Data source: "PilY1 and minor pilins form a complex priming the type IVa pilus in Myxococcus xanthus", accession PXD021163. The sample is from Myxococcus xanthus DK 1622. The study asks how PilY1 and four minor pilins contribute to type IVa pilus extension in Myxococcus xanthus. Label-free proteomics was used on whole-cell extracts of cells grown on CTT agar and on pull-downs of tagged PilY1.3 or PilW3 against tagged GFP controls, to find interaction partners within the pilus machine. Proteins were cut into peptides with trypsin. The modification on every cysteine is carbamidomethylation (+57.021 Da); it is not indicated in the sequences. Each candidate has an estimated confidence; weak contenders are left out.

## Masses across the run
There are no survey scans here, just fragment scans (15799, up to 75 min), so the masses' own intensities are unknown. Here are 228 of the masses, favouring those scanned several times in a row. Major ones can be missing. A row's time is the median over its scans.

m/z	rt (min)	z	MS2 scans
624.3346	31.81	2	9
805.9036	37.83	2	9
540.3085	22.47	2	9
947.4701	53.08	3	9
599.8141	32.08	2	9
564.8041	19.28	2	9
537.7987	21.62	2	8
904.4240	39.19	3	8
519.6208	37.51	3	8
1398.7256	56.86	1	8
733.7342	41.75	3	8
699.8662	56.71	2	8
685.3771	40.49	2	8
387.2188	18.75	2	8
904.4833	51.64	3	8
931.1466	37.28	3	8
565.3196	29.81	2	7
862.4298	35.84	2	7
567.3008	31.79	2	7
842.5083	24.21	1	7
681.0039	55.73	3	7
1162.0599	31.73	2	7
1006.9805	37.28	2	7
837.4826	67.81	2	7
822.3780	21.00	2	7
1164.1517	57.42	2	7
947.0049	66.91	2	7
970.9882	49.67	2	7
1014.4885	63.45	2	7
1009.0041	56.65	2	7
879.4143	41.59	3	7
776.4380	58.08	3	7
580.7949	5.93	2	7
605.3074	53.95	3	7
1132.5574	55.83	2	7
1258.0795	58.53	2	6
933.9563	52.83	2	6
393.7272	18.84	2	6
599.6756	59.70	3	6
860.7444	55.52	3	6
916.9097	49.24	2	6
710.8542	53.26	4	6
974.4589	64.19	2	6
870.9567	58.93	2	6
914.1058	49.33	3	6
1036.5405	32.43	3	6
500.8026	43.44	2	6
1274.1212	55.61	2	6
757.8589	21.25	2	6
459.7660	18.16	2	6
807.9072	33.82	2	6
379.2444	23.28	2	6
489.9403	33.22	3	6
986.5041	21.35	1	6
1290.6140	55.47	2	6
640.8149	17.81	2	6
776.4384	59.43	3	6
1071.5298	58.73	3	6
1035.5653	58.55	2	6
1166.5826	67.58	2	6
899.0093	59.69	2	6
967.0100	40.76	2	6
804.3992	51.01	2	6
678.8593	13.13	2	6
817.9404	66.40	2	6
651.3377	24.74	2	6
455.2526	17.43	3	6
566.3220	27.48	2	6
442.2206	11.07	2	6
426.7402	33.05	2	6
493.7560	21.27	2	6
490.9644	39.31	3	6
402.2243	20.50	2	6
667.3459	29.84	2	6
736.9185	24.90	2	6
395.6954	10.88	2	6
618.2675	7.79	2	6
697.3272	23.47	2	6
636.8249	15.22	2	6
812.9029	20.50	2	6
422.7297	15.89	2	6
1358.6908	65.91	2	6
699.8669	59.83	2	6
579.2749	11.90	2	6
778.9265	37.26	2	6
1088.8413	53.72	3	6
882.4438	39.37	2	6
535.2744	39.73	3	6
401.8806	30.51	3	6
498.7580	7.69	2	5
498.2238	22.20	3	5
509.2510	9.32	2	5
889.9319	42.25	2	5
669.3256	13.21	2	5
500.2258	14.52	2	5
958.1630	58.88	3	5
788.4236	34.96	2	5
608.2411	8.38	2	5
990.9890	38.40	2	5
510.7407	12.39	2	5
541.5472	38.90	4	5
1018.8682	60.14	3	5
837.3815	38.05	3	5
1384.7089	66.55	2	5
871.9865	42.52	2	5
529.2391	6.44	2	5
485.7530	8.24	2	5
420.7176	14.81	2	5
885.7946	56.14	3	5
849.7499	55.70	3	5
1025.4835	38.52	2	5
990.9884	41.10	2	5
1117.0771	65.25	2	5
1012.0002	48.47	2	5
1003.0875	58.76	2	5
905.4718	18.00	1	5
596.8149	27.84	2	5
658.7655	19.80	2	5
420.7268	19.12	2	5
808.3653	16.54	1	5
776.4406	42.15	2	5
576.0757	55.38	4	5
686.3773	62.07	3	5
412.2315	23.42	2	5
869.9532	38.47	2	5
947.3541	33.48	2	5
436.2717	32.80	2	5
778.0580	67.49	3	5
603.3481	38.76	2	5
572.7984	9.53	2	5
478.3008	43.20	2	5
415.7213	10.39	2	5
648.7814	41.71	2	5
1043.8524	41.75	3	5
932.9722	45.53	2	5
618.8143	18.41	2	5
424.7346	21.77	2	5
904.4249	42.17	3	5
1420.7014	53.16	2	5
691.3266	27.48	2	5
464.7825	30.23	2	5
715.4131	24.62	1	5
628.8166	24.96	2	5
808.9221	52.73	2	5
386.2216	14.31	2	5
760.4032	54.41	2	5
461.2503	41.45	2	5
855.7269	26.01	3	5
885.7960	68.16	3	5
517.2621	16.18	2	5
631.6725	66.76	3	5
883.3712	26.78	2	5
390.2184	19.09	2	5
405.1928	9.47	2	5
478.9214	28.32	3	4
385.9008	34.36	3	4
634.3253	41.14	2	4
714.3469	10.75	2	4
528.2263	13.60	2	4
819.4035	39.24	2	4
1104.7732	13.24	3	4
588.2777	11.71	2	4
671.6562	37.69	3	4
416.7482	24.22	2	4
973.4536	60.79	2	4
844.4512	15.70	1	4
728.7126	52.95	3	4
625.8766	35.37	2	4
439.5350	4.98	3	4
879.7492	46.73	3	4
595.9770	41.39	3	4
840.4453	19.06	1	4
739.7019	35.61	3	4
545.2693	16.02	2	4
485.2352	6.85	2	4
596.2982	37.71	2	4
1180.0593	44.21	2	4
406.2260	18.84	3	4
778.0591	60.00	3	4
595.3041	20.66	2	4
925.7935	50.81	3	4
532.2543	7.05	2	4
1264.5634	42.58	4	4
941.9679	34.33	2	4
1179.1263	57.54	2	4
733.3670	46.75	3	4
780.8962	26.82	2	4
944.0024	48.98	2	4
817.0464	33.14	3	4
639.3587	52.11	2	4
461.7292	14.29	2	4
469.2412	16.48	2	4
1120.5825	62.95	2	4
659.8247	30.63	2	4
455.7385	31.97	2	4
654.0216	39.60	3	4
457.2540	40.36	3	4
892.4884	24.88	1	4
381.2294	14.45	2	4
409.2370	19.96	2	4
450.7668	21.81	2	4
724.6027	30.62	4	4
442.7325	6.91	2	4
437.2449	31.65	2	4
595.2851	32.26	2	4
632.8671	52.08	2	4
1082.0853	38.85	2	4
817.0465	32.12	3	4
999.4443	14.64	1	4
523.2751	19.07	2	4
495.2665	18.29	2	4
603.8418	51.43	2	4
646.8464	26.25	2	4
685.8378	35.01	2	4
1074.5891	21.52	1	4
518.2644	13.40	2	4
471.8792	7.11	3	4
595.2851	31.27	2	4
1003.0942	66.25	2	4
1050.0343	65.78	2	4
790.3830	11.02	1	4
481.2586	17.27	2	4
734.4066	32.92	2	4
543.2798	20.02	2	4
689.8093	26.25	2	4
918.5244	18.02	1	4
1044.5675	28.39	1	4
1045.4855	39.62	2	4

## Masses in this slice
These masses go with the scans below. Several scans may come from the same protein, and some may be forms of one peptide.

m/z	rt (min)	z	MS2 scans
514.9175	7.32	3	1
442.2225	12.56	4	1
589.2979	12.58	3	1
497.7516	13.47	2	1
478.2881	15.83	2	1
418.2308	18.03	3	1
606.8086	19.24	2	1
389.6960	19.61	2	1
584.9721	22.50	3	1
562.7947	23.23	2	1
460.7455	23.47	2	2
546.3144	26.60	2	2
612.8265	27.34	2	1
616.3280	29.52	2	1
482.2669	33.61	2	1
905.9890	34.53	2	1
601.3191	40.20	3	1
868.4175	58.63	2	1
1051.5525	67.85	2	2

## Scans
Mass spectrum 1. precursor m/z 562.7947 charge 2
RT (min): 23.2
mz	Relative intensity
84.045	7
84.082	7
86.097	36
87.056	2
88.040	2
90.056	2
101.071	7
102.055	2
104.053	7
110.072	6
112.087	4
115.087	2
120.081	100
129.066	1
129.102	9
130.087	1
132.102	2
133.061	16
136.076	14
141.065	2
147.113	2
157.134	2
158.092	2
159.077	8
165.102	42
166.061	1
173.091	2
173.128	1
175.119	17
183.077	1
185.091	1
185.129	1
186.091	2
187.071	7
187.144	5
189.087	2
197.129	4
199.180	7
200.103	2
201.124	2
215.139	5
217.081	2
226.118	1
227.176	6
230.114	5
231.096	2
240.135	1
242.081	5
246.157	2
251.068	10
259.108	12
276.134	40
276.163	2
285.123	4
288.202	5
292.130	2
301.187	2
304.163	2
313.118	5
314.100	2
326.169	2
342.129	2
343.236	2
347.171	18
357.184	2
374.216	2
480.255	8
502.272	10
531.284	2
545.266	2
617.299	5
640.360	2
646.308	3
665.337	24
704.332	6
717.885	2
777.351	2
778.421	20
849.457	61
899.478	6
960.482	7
Putative IDs:
1. FQALYQQAR: 0.99
Interpreted peaks: 120.081 imm. F; 849.457 y7; 276.134 b2; 86.097 imm. L/I; 665.337 y5; 778.421 y6; 347.171 b3; 175.119 y1; 136.076 imm. Y; 259.108 b2-NH3; 502.272 y4; 960.482 y8-NH3; 101.071 imm. Q; 84.045 imm. Q-NH3; 112.087 imm. R-NH3; 292.130 YQ internal; 200.103 QA internal; 357.184 y3-NH3; 157.134 AL-CO internal; 374.216 y3; 158.092 y1-NH3; 246.157 y2; 185.129 AL internal

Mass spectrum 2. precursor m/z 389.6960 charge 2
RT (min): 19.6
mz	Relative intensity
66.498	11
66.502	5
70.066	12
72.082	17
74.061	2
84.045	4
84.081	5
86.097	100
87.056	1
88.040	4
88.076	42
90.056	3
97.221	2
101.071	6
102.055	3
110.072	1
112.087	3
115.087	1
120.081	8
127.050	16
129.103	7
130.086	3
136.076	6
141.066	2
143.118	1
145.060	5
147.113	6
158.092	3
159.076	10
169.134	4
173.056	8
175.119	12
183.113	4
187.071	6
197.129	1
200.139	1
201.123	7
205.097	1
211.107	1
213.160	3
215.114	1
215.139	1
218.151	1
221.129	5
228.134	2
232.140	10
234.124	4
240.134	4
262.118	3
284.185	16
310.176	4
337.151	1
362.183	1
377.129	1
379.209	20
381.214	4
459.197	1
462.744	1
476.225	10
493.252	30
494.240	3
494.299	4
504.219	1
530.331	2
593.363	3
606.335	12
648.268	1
Putative IDs:
1. GDLNFGR: 0.99
Interpreted peaks: 86.097 imm. L/I; 493.252 y4; 379.209 y3; 175.119 y1; 606.335 y5; 476.225 y4-NH3; 232.140 y2; 120.081 imm. F; 173.056 b2; 145.060 a2; 88.040 imm. D; 234.124 NF-CO internal; 158.092 y1-NH3; 262.118 NF internal; 112.087 imm. R-NH3; 228.134 LN internal; 362.183 y3-NH3; 200.139 LN-CO internal; 215.114 y2-NH3; 205.097 FG internal; 87.056 imm. N

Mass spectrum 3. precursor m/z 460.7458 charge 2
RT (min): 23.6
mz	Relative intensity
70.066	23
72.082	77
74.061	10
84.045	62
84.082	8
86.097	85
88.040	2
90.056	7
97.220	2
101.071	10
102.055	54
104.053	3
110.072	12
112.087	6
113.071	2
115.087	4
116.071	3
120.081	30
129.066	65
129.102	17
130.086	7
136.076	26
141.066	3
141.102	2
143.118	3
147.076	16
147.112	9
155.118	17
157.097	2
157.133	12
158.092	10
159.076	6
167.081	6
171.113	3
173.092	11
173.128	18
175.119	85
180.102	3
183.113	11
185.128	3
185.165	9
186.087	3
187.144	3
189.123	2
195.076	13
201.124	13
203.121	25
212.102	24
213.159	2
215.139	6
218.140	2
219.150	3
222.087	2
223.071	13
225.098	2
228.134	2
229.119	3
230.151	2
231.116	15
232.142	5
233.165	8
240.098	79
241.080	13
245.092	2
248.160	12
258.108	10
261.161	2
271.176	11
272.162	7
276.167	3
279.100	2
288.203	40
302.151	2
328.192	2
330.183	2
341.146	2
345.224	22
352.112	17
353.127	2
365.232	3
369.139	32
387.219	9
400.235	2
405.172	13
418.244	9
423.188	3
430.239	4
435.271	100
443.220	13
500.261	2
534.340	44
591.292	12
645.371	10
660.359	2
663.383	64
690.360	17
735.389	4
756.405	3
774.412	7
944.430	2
Putative IDs:
1. EQEVFIR: 0.99
Interpreted peaks: 435.271 y3; 86.097 imm. L/I; 175.119 y1; 240.098 b2-H2O; 72.082 imm. V; 663.383 y5; 84.045 imm. E-H2O; 102.055 a1; 534.340 y4; 288.203 y2; 369.139 b3-H2O; 120.081 imm. F; 201.124 EV-CO internal; 241.080 b2-NH3; 271.176 y2-NH3; 158.092 y1-NH3; 258.108 b2; 645.371 y5-H2O; 101.071 imm. Q; 418.244 y3-NH3; 387.219 y6-H2O 2+; 233.165 FI-CO internal; 774.412 y6-NH3; 112.087 imm. R-NH3; 229.119 EV internal; 261.161 FI internal

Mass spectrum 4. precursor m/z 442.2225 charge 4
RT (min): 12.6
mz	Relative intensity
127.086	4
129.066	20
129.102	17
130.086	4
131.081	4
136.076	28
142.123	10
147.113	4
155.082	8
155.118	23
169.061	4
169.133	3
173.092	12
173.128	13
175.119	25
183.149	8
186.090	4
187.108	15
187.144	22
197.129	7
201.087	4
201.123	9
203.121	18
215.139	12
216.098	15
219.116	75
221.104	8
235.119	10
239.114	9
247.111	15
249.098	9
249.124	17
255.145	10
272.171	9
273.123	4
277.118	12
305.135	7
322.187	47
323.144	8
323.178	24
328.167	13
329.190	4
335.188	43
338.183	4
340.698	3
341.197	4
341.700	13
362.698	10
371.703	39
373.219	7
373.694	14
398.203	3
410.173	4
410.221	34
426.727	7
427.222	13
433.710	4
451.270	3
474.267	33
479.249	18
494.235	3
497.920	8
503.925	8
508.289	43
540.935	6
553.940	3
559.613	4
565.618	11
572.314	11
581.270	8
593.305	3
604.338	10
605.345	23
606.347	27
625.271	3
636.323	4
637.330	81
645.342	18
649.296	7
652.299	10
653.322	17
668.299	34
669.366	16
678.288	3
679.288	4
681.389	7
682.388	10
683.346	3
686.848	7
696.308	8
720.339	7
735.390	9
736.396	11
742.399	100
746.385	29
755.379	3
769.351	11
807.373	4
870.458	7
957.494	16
Putative IDs:
1. AGQHTGGSLSQPHGLYR: 0.99
Interpreted peaks: 742.399 y6; 508.289 y4; 371.703 y6 2+; 746.385 y14-H2O 2+; 136.076 imm. Y; 175.119 y1; 323.178 y5 2+; 129.066 b2; 645.342 y5; 479.249 y8 2+; 957.494 y8; 216.098 TGG internal; 427.222 y7-NH3 2+; 565.618 y16 3+; 239.114 b3-H2O; 696.308 b8; 323.144 GQH internal; 503.925 y14 3+; 870.458 y7; 686.848 y13 2+; 636.323 y12 2+; 338.183 y2; 679.288 b8-NH3; 755.379 y14 2+; 451.270 y3
Probably mixed in: M[Oxidation]VYTTPR [z=2] - 247.111 b2; 272.171 y2; 373.219 y3; 410.173 b3; 474.267 y4; 637.330 y5; 736.396 y6

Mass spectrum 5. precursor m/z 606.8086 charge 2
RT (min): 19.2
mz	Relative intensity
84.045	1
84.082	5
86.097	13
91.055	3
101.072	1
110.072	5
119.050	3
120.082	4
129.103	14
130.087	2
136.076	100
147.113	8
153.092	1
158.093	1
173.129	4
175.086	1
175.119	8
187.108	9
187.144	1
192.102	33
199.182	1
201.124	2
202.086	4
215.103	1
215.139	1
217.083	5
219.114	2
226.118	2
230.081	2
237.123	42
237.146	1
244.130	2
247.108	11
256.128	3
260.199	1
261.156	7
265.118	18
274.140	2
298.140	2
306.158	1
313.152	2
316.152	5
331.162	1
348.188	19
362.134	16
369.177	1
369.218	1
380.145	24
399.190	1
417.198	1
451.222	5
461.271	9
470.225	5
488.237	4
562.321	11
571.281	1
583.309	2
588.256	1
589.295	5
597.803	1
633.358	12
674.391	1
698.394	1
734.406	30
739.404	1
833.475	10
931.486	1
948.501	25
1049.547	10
Putative IDs:
1. YTDVTATISNK: 0.99
Interpreted peaks: 136.076 imm. Y; 237.123 a2; 734.406 y7; 948.501 y9; 380.145 b3; 348.188 y3; 265.118 b2; 362.134 b3-H2O; 129.103 y1-H2O; 86.097 imm. L/I; 633.358 y6; 562.321 y5; 247.108 b2-H2O; 833.475 y8; 1049.547 y10; 461.271 y4; 187.108 DV-CO internal; 147.113 y1; 261.156 y2; 217.083 TD internal; 316.152 TDV internal; 84.082 imm. K-NH3; 173.129 VT-CO internal; 256.128 TAT-H2O internal; 201.124 VT internal; 274.140 TAT internal; 130.087 y1-NH3; 244.130 y2-NH3; 298.140 TDV-H2O internal; 597.803 precursor-H2O 2+; 215.139 TI internal; 187.144 TI-CO internal; 331.162 y3-NH3; 417.198 TDVT internal; 215.103 DV internal

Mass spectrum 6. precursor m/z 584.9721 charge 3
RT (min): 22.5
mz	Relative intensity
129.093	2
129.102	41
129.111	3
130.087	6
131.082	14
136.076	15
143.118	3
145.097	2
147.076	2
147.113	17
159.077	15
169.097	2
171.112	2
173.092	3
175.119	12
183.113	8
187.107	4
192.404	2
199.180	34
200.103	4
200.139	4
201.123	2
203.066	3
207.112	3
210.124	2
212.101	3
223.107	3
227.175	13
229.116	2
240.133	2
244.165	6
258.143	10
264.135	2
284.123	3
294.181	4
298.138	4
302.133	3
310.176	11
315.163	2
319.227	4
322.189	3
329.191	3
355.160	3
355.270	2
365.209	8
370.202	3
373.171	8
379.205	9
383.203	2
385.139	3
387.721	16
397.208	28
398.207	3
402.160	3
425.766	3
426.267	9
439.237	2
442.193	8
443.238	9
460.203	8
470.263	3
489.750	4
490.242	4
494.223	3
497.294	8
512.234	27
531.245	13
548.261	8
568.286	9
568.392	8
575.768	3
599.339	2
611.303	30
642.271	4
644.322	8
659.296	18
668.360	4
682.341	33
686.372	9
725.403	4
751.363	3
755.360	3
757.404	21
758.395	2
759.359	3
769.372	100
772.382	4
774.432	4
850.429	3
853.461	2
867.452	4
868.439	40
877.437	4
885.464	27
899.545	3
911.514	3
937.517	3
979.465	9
Putative IDs:
1. LLKEDSAQVSAVDSYK: 0.99
Interpreted peaks: 769.372 y7; 129.102 y1-H2O; 868.439 y8; 199.180 a2; 682.341 y6; 611.303 y5; 397.208 y3; 512.234 y4; 885.464 b8; 757.404 b7; 147.113 y1; 136.076 imm. Y; 159.077 SA internal; 131.082 SA-CO internal; 227.175 b2; 310.176 y2; 258.143 KE internal; 686.372 b6; 443.238 b8 2+; 979.465 y9-NH3; 379.205 b7 2+; 460.203 KEDS internal; 373.171 KED internal; 130.087 y1-NH3; 200.103 AQ internal; 668.360 b6-H2O; 490.242 y9-NH3 2+; 187.107 VS internal; 867.452 b8-H2O; 489.750 y9-H2O 2+; 143.118 AV-CO internal; 850.429 y8-H2O; 355.160 KED-H2O internal; 302.133 VDS internal; 751.363 y7-H2O; 755.360 y14-NH3 2+; 370.202 b7-H2O 2+; 402.160 DSAQ internal; 284.123 VDS-H2O internal; 494.223 y4-H2O; 203.066 DS internal; 599.339 b5; 240.133 KE-H2O internal; 355.270 b3; 171.112 AV internal; 147.076 y2-NH3 2+; 169.097 VS-H2O internal

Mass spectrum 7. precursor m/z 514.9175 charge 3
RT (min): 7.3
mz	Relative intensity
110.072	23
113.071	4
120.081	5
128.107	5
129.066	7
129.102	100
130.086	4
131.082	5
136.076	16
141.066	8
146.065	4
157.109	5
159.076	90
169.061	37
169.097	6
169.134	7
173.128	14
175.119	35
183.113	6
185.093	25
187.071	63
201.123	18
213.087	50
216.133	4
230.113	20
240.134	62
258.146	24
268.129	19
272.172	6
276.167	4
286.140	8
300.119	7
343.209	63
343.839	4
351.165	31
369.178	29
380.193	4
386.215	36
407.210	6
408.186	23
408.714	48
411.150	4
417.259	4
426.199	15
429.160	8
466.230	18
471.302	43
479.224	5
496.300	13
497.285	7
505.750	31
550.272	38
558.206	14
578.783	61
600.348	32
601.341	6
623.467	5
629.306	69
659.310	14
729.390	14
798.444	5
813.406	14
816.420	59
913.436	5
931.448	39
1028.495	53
Putative IDs:
1. EGVTGAPDSEEKPAR: 0.99
Interpreted peaks: 159.076 a2; 629.306 y12 2+; 187.071 b2; 343.209 y3; 578.783 y11 2+; 816.420 y7; 1028.495 y9; 213.087 PD internal; 408.714 y7 2+; 471.302 y4; 931.448 y8; 550.272 y10 2+; 169.061 b2-H2O; 175.119 y1; 600.348 y5; 505.750 y9-H2O 2+; 369.178 b4-H2O; 185.093 PD-CO internal; 258.146 a3; 230.113 TGA internal; 268.129 b3-H2O; 466.230 y8 2+; 201.123 VT internal; 426.199 b5-H2O; 558.206 PDSEE internal; 173.128 VT-CO internal; 729.390 y6; 286.140 b3; 429.160 PDSE internal; 300.119 PDS internal; 129.066 GA internal; 183.113 VT-H2O internal; 169.097 AP internal; 913.436 y8-H2O; 157.109 y1-H2O

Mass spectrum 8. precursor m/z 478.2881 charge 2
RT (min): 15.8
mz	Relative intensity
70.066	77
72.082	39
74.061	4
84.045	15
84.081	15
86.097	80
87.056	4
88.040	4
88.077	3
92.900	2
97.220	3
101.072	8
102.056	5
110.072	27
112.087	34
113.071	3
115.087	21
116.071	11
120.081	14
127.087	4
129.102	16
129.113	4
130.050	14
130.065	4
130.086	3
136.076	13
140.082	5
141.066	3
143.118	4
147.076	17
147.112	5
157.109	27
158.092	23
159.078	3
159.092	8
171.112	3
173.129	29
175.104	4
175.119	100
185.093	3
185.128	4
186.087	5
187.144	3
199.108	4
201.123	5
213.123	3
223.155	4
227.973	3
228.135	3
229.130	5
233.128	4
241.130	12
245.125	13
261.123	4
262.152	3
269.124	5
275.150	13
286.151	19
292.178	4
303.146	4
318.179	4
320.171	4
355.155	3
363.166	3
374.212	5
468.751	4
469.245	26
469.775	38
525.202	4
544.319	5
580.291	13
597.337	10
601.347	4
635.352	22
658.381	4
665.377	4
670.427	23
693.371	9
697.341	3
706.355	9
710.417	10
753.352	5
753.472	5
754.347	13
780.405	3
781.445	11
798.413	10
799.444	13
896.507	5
Putative IDs:
1. REPLTLAR: 0.95
Interpreted peaks: 175.119 y1; 86.097 imm. L/I; 70.066 imm. P; 469.775 precursor-NH3 2+; 112.087 imm. R-NH3; 157.109 y1-H2O; 158.092 y1-NH3; 670.427 y6; 286.151 b2; 84.045 imm. E-H2O; 597.337 b5; 710.417 b6; 269.124 b2-NH3; 102.056 imm. E; 229.130 y2-NH3; 74.061 imm. T; 129.113 a1

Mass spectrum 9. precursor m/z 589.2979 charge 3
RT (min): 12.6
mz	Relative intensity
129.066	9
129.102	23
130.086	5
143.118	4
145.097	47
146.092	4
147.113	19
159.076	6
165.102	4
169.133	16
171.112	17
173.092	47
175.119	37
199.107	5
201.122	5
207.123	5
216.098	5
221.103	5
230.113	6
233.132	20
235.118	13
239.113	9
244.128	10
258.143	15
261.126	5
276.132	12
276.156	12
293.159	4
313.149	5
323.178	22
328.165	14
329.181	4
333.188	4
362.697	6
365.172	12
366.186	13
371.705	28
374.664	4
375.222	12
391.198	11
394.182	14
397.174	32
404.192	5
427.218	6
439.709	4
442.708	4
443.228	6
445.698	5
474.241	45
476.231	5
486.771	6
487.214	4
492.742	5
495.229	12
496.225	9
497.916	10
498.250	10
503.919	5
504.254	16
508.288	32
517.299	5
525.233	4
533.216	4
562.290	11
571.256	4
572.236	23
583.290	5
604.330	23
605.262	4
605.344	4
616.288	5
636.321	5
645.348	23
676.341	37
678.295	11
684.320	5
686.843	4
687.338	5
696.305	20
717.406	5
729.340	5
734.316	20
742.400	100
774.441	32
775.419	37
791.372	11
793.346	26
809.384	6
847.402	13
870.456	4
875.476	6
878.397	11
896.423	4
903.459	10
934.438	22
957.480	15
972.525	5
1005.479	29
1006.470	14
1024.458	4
Same neutral mass as scan 4, in a different charge state and at about the same time. Recurring here: scan 4's y5 2+, y6, y6 2+, y7, y8, y12 2+, y13 2+ and y14 3+.
Putative IDs:
1. AGQHTGGSLSQPHGLYR: 0.99
Interpreted peaks: 742.400 y6; 175.119 y1; 508.288 y4; 371.705 y6 2+; 645.348 y5; 323.178 y5 2+; 696.305 b8; 258.143 GSL internal; 957.480 y8; 394.182 b4; 1006.470 b11-H2O; 366.186 a4; 495.229 b5; 678.295 b8-H2O; 791.372 b9-H2O; 878.397 b10-H2O; 239.113 b3-H2O; 129.066 b2; 809.384 b9; 427.218 y7-NH3 2+; 583.290 precursor-H2O 3+; 313.149 SQP internal; 687.338 y13 2+ iso1; 216.098 TGG internal; 636.321 y12 2+; 503.919 y14 3+; 439.709 b10-H2O 2+; 329.181 LSQ internal; 686.843 y13 2+; 870.456 y7; 896.423 b10

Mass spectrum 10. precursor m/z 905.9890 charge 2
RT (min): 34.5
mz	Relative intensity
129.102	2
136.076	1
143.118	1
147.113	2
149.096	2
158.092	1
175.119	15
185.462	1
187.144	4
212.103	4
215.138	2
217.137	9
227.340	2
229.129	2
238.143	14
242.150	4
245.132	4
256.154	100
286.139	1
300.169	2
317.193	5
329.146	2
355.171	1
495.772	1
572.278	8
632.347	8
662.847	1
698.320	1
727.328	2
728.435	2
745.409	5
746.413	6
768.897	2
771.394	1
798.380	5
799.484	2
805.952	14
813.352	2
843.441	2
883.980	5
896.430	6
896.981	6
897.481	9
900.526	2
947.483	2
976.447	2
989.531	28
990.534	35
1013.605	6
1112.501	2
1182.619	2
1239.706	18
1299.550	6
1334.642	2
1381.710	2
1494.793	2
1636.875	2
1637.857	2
Putative IDs:
1. AEQSRPELTAVAAGIAAR: 0.99
Interpreted peaks: 1239.706 y13; 175.119 y1; 805.952 y16 2+; 897.481 precursor-NH3 2+; 572.278 b5; 896.981 precursor-H2O 2+; 1013.605 y11; 798.380 b7; 317.193 y3; 242.150 AVA internal; 300.169 y3-NH3; 1381.710 b14; 1182.619 b11; 1494.793 b15; 1636.875 b17; 900.526 y10; 799.484 y9; 229.129 y2-NH3; 728.435 y8; 329.146 b3; 158.092 y1-NH3; 662.847 b13 2+

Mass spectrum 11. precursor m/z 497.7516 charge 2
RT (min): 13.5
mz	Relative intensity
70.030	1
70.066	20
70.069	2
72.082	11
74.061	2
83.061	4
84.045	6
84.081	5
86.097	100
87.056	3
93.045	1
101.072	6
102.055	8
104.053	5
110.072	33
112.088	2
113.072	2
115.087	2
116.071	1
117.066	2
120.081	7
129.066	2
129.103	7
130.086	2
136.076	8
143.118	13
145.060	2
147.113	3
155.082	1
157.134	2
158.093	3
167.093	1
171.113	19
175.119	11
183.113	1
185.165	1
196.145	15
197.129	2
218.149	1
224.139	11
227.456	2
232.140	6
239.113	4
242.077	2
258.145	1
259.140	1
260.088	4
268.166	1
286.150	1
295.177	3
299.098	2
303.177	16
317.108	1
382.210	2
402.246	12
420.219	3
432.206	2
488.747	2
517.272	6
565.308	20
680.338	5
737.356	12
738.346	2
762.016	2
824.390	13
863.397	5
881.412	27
Putative IDs:
1. LGSGDYVAGR: 0.99
Interpreted peaks: 86.097 imm. L/I; 881.412 y9; 565.308 y5; 171.113 b2; 303.177 y3; 143.118 a2; 824.390 y8; 402.246 y4; 737.356 y7; 72.082 imm. V; 175.119 y1; 136.076 imm. Y; 232.140 y2; 101.072 AG-CO internal; 863.397 y9-H2O; 680.338 y6; 260.088 SGD internal; 158.093 y1-NH3; 432.206 y9-H2O 2+; 129.066 AG internal; 145.060 GS internal; 112.088 imm. R-NH3; 488.747 precursor-H2O 2+; 117.066 GS-CO internal; 242.077 SGD-H2O internal; 258.145 b3; 286.150 y3-NH3; 317.108 GSGD internal

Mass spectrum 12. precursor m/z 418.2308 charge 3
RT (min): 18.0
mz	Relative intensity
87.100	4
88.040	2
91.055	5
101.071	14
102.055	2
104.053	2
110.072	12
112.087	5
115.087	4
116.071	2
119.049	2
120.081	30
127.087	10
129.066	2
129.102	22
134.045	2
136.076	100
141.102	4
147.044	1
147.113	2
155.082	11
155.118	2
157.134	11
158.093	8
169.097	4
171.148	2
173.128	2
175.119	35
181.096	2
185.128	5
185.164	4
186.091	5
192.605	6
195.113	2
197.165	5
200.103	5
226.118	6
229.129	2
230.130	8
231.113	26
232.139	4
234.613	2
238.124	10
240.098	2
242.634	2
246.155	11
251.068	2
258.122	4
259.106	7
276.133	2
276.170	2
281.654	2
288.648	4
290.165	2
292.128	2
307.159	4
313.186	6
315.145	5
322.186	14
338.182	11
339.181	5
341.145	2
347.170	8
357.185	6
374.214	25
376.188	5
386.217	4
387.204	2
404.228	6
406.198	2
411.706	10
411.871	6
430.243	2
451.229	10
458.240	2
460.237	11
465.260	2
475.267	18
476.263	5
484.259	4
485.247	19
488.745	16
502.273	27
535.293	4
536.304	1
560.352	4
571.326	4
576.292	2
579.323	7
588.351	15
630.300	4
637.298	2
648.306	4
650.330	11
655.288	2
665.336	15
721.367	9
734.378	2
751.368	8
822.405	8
Relative to scan 1, the neutral mass is about 128.10 Da heavier. Recurring here: scan 1's y1, y2, y3, y4 and y5. Moved by the same mass: scan 1's b2 to 404.228 (b3 here), b3 to 475.267 (b4 here).
Putative IDs:
1. KFQALYQQAR: 0.99
Interpreted peaks: 136.076 imm. Y; 175.119 y1; 120.081 imm. F; 502.273 y4; 374.214 y3; 485.247 y4-NH3; 475.267 b4; 665.336 y5; 588.351 b5; 101.071 imm. Q; 246.155 y2; 157.134 AL-CO internal; 158.093 y1-NH3; 347.170 FQA internal; 404.228 b3; 357.185 y3-NH3; 313.186 QAL internal; 185.128 AL internal; 112.087 imm. R-NH3; 200.103 QA internal; 560.352 a5; 386.217 b3-H2O; 571.326 b5-NH3; 648.306 y5-NH3; 484.259 y4-H2O; 458.240 b4-NH3; 292.128 YQ internal; 276.170 b2; 229.129 y2-NH3; 387.204 b3-NH3
Probably mixed in: QFGPAGDKEFR [z=3] - 276.133 b2; 322.186 y2; 451.229 y3; 579.323 y4; 751.368 y6; 822.405 y7

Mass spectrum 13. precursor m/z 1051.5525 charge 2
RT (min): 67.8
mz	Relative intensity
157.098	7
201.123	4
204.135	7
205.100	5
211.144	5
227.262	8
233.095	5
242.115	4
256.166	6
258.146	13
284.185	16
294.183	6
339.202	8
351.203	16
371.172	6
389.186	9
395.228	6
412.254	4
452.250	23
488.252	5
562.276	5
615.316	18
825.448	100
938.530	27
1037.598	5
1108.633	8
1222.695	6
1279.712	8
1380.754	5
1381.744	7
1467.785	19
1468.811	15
Putative IDs:
1. VGVTMFSTGNAVLPLYTFGK: 0.99
Interpreted peaks: 825.448 y7; 938.530 y8; 452.250 y4; 1467.785 y14; 615.316 y5; 351.203 y3; 258.146 GVT internal; 389.186 GVTM internal; 1108.633 y10; 339.202 b4-H2O; 1279.712 y12; 157.098 b2; 204.135 y2; 1222.695 y11; 256.166 b3; 1380.754 y13; 211.144 LP internal; 1037.598 y9; 205.100 TM-CO internal; 233.095 TM internal; 488.252 b5; 201.123 VT internal

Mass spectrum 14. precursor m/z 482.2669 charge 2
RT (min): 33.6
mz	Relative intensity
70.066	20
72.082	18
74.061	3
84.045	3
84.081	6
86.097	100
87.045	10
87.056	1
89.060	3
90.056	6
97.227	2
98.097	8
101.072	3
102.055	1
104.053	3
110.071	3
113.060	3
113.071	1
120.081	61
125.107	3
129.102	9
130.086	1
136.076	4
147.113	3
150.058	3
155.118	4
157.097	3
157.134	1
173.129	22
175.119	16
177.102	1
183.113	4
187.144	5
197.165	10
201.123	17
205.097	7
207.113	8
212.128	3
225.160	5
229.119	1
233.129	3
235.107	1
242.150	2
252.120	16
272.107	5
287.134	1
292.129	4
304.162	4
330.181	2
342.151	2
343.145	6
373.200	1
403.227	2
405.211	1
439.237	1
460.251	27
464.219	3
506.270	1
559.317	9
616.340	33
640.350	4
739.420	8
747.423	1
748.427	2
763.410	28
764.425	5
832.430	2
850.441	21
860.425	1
Putative IDs:
1. LSFGVGVER: 0.99
Interpreted peaks: 86.097 imm. L/I; 120.081 imm. F; 616.340 y6; 763.410 y7; 460.251 y4; 173.129 a2; 850.441 y8; 72.082 imm. V; 201.123 b2; 175.119 y1; 559.317 y5; 129.102 GV-CO internal; 207.113 SF-CO internal; 205.097 FG internal; 292.129 SFG internal; 304.162 y2; 183.113 b2-H2O; 84.045 imm. E-H2O; 157.097 GV internal; 403.227 y3; 330.181 b3-H2O; 832.430 y8-H2O; 177.102 FG-CO internal; 102.055 imm. E; 229.119 VE internal; 235.107 SF internal; 287.134 y2-NH3; 373.200 y7-H2O 2+; 405.211 b4

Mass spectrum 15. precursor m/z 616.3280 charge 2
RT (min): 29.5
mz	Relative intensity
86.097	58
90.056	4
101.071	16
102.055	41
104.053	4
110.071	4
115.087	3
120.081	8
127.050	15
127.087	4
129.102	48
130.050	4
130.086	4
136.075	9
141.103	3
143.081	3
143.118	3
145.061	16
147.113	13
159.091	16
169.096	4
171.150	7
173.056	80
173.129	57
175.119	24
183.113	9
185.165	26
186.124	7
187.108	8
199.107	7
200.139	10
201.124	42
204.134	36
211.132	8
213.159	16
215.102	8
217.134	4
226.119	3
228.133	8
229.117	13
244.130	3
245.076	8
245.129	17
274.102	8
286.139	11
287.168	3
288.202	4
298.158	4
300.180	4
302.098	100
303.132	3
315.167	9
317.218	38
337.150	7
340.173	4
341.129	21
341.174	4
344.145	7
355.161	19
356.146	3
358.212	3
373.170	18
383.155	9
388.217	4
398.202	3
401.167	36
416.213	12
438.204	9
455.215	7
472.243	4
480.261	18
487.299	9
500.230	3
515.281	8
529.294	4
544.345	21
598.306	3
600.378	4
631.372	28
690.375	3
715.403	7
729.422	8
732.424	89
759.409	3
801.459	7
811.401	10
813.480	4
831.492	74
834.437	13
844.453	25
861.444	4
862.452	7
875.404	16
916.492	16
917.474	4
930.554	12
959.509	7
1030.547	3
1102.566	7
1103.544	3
Putative IDs:
1. GDEVVTSGGILGK: 0.99
Interpreted peaks: 302.098 b3; 732.424 y8; 173.056 b2; 831.492 y9; 86.097 imm. L/I; 173.129 VT-CO internal; 129.102 y1-H2O; 201.124 VT internal; 102.055 imm. E; 317.218 y3; 204.134 y2; 401.167 b4; 631.372 y7; 544.345 y6; 373.170 a4; 145.061 a2; 147.113 y1; 229.117 EV internal; 930.554 y10; 315.167 SGGI internal; 183.113 VT-H2O internal; 383.155 b4-H2O; 245.076 DE internal; 187.108 y2-NH3; 228.133 GGI internal; 274.102 a3; 715.403 y8-NH3; 186.124 y2-H2O; 344.145 DEV internal; 130.086 y1-NH3; 472.243 a5; 813.480 y9-H2O; 303.132 TSGG internal; 500.230 b5

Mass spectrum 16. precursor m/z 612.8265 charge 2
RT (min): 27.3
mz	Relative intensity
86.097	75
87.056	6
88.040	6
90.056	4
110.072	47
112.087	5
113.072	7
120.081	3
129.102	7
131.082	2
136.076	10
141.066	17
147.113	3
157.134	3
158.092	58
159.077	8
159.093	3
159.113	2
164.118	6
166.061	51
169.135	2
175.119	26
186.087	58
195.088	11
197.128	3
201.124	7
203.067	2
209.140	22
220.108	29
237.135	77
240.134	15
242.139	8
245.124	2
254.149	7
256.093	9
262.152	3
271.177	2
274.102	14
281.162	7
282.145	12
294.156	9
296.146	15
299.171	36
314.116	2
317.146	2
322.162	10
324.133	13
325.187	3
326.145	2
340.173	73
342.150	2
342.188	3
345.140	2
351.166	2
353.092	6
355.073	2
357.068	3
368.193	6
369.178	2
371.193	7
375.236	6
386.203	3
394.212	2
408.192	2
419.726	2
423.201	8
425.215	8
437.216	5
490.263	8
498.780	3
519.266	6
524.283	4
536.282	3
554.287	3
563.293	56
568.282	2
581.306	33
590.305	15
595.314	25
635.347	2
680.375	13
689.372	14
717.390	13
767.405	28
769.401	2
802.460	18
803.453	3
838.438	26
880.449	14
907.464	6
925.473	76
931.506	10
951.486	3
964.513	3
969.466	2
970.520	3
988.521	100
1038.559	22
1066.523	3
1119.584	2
Putative IDs:
1. VHGELVAAWSR: 0.99
Interpreted peaks: 988.521 y9; 237.135 b2; 86.097 imm. L/I; 158.092 y1-NH3; 563.293 y10 2+; 110.072 imm. H; 175.119 y1; 209.140 a2; 802.460 y7; 590.305 y5; 689.372 y6; 931.506 y8; 294.156 b3; 423.201 b4; 519.266 y4; 437.216 HGEL internal; 112.087 imm. R-NH3; 262.152 y2; 159.093 imm. W; 536.282 b5; 970.520 y9-H2O; 554.287 y10-H2O 2+; 245.124 y2-NH3; 635.347 b6

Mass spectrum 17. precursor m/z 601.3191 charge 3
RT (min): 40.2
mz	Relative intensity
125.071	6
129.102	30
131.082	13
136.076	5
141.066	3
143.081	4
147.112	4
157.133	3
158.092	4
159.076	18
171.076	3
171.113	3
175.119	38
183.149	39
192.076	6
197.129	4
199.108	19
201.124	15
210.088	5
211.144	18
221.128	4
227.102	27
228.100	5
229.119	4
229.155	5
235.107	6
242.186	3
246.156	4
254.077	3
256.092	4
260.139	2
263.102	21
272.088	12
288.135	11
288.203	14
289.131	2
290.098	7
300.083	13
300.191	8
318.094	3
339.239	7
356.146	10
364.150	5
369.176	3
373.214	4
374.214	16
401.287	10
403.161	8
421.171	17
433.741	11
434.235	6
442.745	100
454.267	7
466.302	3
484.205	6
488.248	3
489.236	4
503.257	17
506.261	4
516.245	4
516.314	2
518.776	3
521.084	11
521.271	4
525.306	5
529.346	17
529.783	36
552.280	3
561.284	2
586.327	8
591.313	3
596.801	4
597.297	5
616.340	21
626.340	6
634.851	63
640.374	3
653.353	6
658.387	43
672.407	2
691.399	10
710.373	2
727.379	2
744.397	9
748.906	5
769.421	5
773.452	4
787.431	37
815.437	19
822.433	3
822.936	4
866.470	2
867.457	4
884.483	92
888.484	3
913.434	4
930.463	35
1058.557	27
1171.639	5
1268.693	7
Putative IDs:
1. GTFDIPIKDAQLEQAR: 0.99
Interpreted peaks: 634.851 y11 2+; 175.119 y1; 529.783 b10 2+; 930.463 y8; 1058.557 b10; 616.340 y5; 815.437 y7; 159.076 b2; 503.257 y4; 421.171 b4; 374.214 y3; 131.082 a2; 288.135 b3-H2O; 691.399 y12 2+; 744.397 b7; 403.161 b4-H2O; 586.327 y10 2+; 454.267 PIKD internal; 339.239 PIK internal; 1268.693 y11; 626.340 y11-NH3 2+; 748.906 y13 2+; 525.306 PIKDA internal; 1171.639 y10; 364.150 TFD internal; 822.936 y14 2+ iso1; 516.245 b5-H2O; 246.156 y2; 521.271 b10-NH3 2+; 913.434 y8-NH3; 158.092 y1-NH3; 822.433 y14 2+; 141.066 b2-H2O; 727.379 y6-NH3

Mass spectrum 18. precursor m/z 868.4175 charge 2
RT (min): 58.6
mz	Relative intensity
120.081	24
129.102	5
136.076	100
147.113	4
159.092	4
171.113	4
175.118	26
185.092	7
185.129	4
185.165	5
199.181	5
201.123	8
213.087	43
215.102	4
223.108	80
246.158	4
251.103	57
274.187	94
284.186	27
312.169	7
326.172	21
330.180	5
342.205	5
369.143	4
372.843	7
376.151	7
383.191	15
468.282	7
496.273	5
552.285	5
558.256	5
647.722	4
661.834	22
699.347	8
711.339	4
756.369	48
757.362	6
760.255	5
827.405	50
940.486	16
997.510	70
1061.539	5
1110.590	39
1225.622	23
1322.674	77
Putative IDs:
1. SYYPDLGLAGFYDVR: 0.99
Interpreted peaks: 136.076 imm. Y; 274.187 y2; 223.108 a2; 1322.674 y12; 997.510 y9; 251.103 b2; 827.405 y7; 756.369 y6; 213.087 PD internal; 1110.590 y10; 175.118 y1; 120.081 imm. F; 1225.622 y11; 661.834 y12 2+; 326.172 PDL internal; 940.486 y8; 383.191 PDLG internal; 699.347 y5; 376.151 YPD internal; 185.092 PD-CO internal; 496.273 PDLGL internal; 185.129 LA internal; 215.102 DV internal; 171.113 LG internal

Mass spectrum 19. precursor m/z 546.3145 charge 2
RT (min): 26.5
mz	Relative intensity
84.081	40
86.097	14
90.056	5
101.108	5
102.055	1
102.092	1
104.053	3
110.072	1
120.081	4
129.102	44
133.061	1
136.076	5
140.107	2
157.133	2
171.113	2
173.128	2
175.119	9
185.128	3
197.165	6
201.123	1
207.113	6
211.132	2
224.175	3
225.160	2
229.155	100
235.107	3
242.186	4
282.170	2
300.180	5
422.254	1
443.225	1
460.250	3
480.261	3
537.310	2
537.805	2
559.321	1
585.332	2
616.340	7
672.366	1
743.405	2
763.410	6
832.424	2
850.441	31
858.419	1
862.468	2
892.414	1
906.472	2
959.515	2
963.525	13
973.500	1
Against scan 14, the neutral mass is about 128.10 Da heavier. Shared peaks include that scan's y1, y4, y5, y6, y7 and y8.
Putative IDs:
1. KLSFGVGVER: 0.99
Interpreted peaks: 84.081 imm. K-NH3; 850.441 y8; 86.097 imm. L/I; 963.525 y9; 175.119 y1; 616.340 y6; 763.410 y7; 101.108 a1; 242.186 b2; 120.081 imm. F; 460.250 y4; 224.175 b2-H2O; 225.160 b2-NH3; 537.805 precursor-NH3 2+; 537.310 precursor-H2O 2+; 832.424 y8-H2O; 672.366 b7-NH3; 559.321 y5; 102.055 imm. E; 443.225 y4-NH3

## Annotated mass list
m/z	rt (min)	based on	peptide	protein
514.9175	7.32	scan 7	EGVTGAPDSEEKPAR	Transporter (Q1D5Z7)
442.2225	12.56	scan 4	AGQHTGGSLSQPHGLYR	Pilus biogenesis protein, TadE family (Q1D3E9)
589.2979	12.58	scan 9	AGQHTGGSLSQPHGLYR	Pilus biogenesis protein, TadE family (Q1D3E9)
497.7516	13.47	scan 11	LGSGDYVAGR	Glutathione S-transferase domain protein (Q1DDZ8)
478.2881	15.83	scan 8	REPLTLAR	Transporter (Q1D5Z7)
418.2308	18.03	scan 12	KFQALYQQAR	Transporter (Q1D5Z7)
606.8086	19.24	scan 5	YTDVTATISNK	Pilus biogenesis protein, TadE family (Q1D3E9)
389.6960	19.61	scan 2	GDLNFGR	Transporter (Q1D5Z7)
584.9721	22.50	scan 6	LLKEDSAQVSAVDSYK	Transporter (Q1D5Z7)
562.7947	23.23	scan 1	FQALYQQAR	Transporter (Q1D5Z7)
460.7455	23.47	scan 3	EQEVFIR	Transporter (Q1D5Z7)
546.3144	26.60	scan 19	KLSFGVGVER	rplS
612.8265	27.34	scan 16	VHGELVAAWSR	Transporter (Q1D5Z7)
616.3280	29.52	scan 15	GDEVVTSGGILGK	yajC
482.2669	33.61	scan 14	LSFGVGVER	rplS
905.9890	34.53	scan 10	AEQSRPELTAVAAGIAAR	Transporter (Q1D5Z7)
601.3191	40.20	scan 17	GTFDIPIKDAQLEQAR	Transporter (Q1D5Z7)
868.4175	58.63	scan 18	SYYPDLGLAGFYDVR	Transporter (Q1D5Z7)
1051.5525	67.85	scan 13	VGVTMFSTGNAVLPLYTFGK	Transporter (Q1D5Z7)

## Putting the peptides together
- Scans 1, 2, 3, 6, 7, 8, 10, 12, 13, 16, 17 and 18: 12 peptides of Transporter (MXAN_3744, Q1D5Z7). These scans cover residues 135-157, 178-187, 224-250, 314-329, 392-416, 419-433, 463-478 and 502-512 of its 584 residues.
- Scans 4, 5 and 9: 2 peptides of Pilus biogenesis protein, TadE family (MXAN_4658, Q1D3E9). These scans cover residues 108-118 and 235-251 of its 397 residues.
- Scans 14 and 19: 2 peptides of Large ribosomal subunit protein bL19 (rplS, Q1D6I1). These scans cover residues 64-73 of its 127 residues.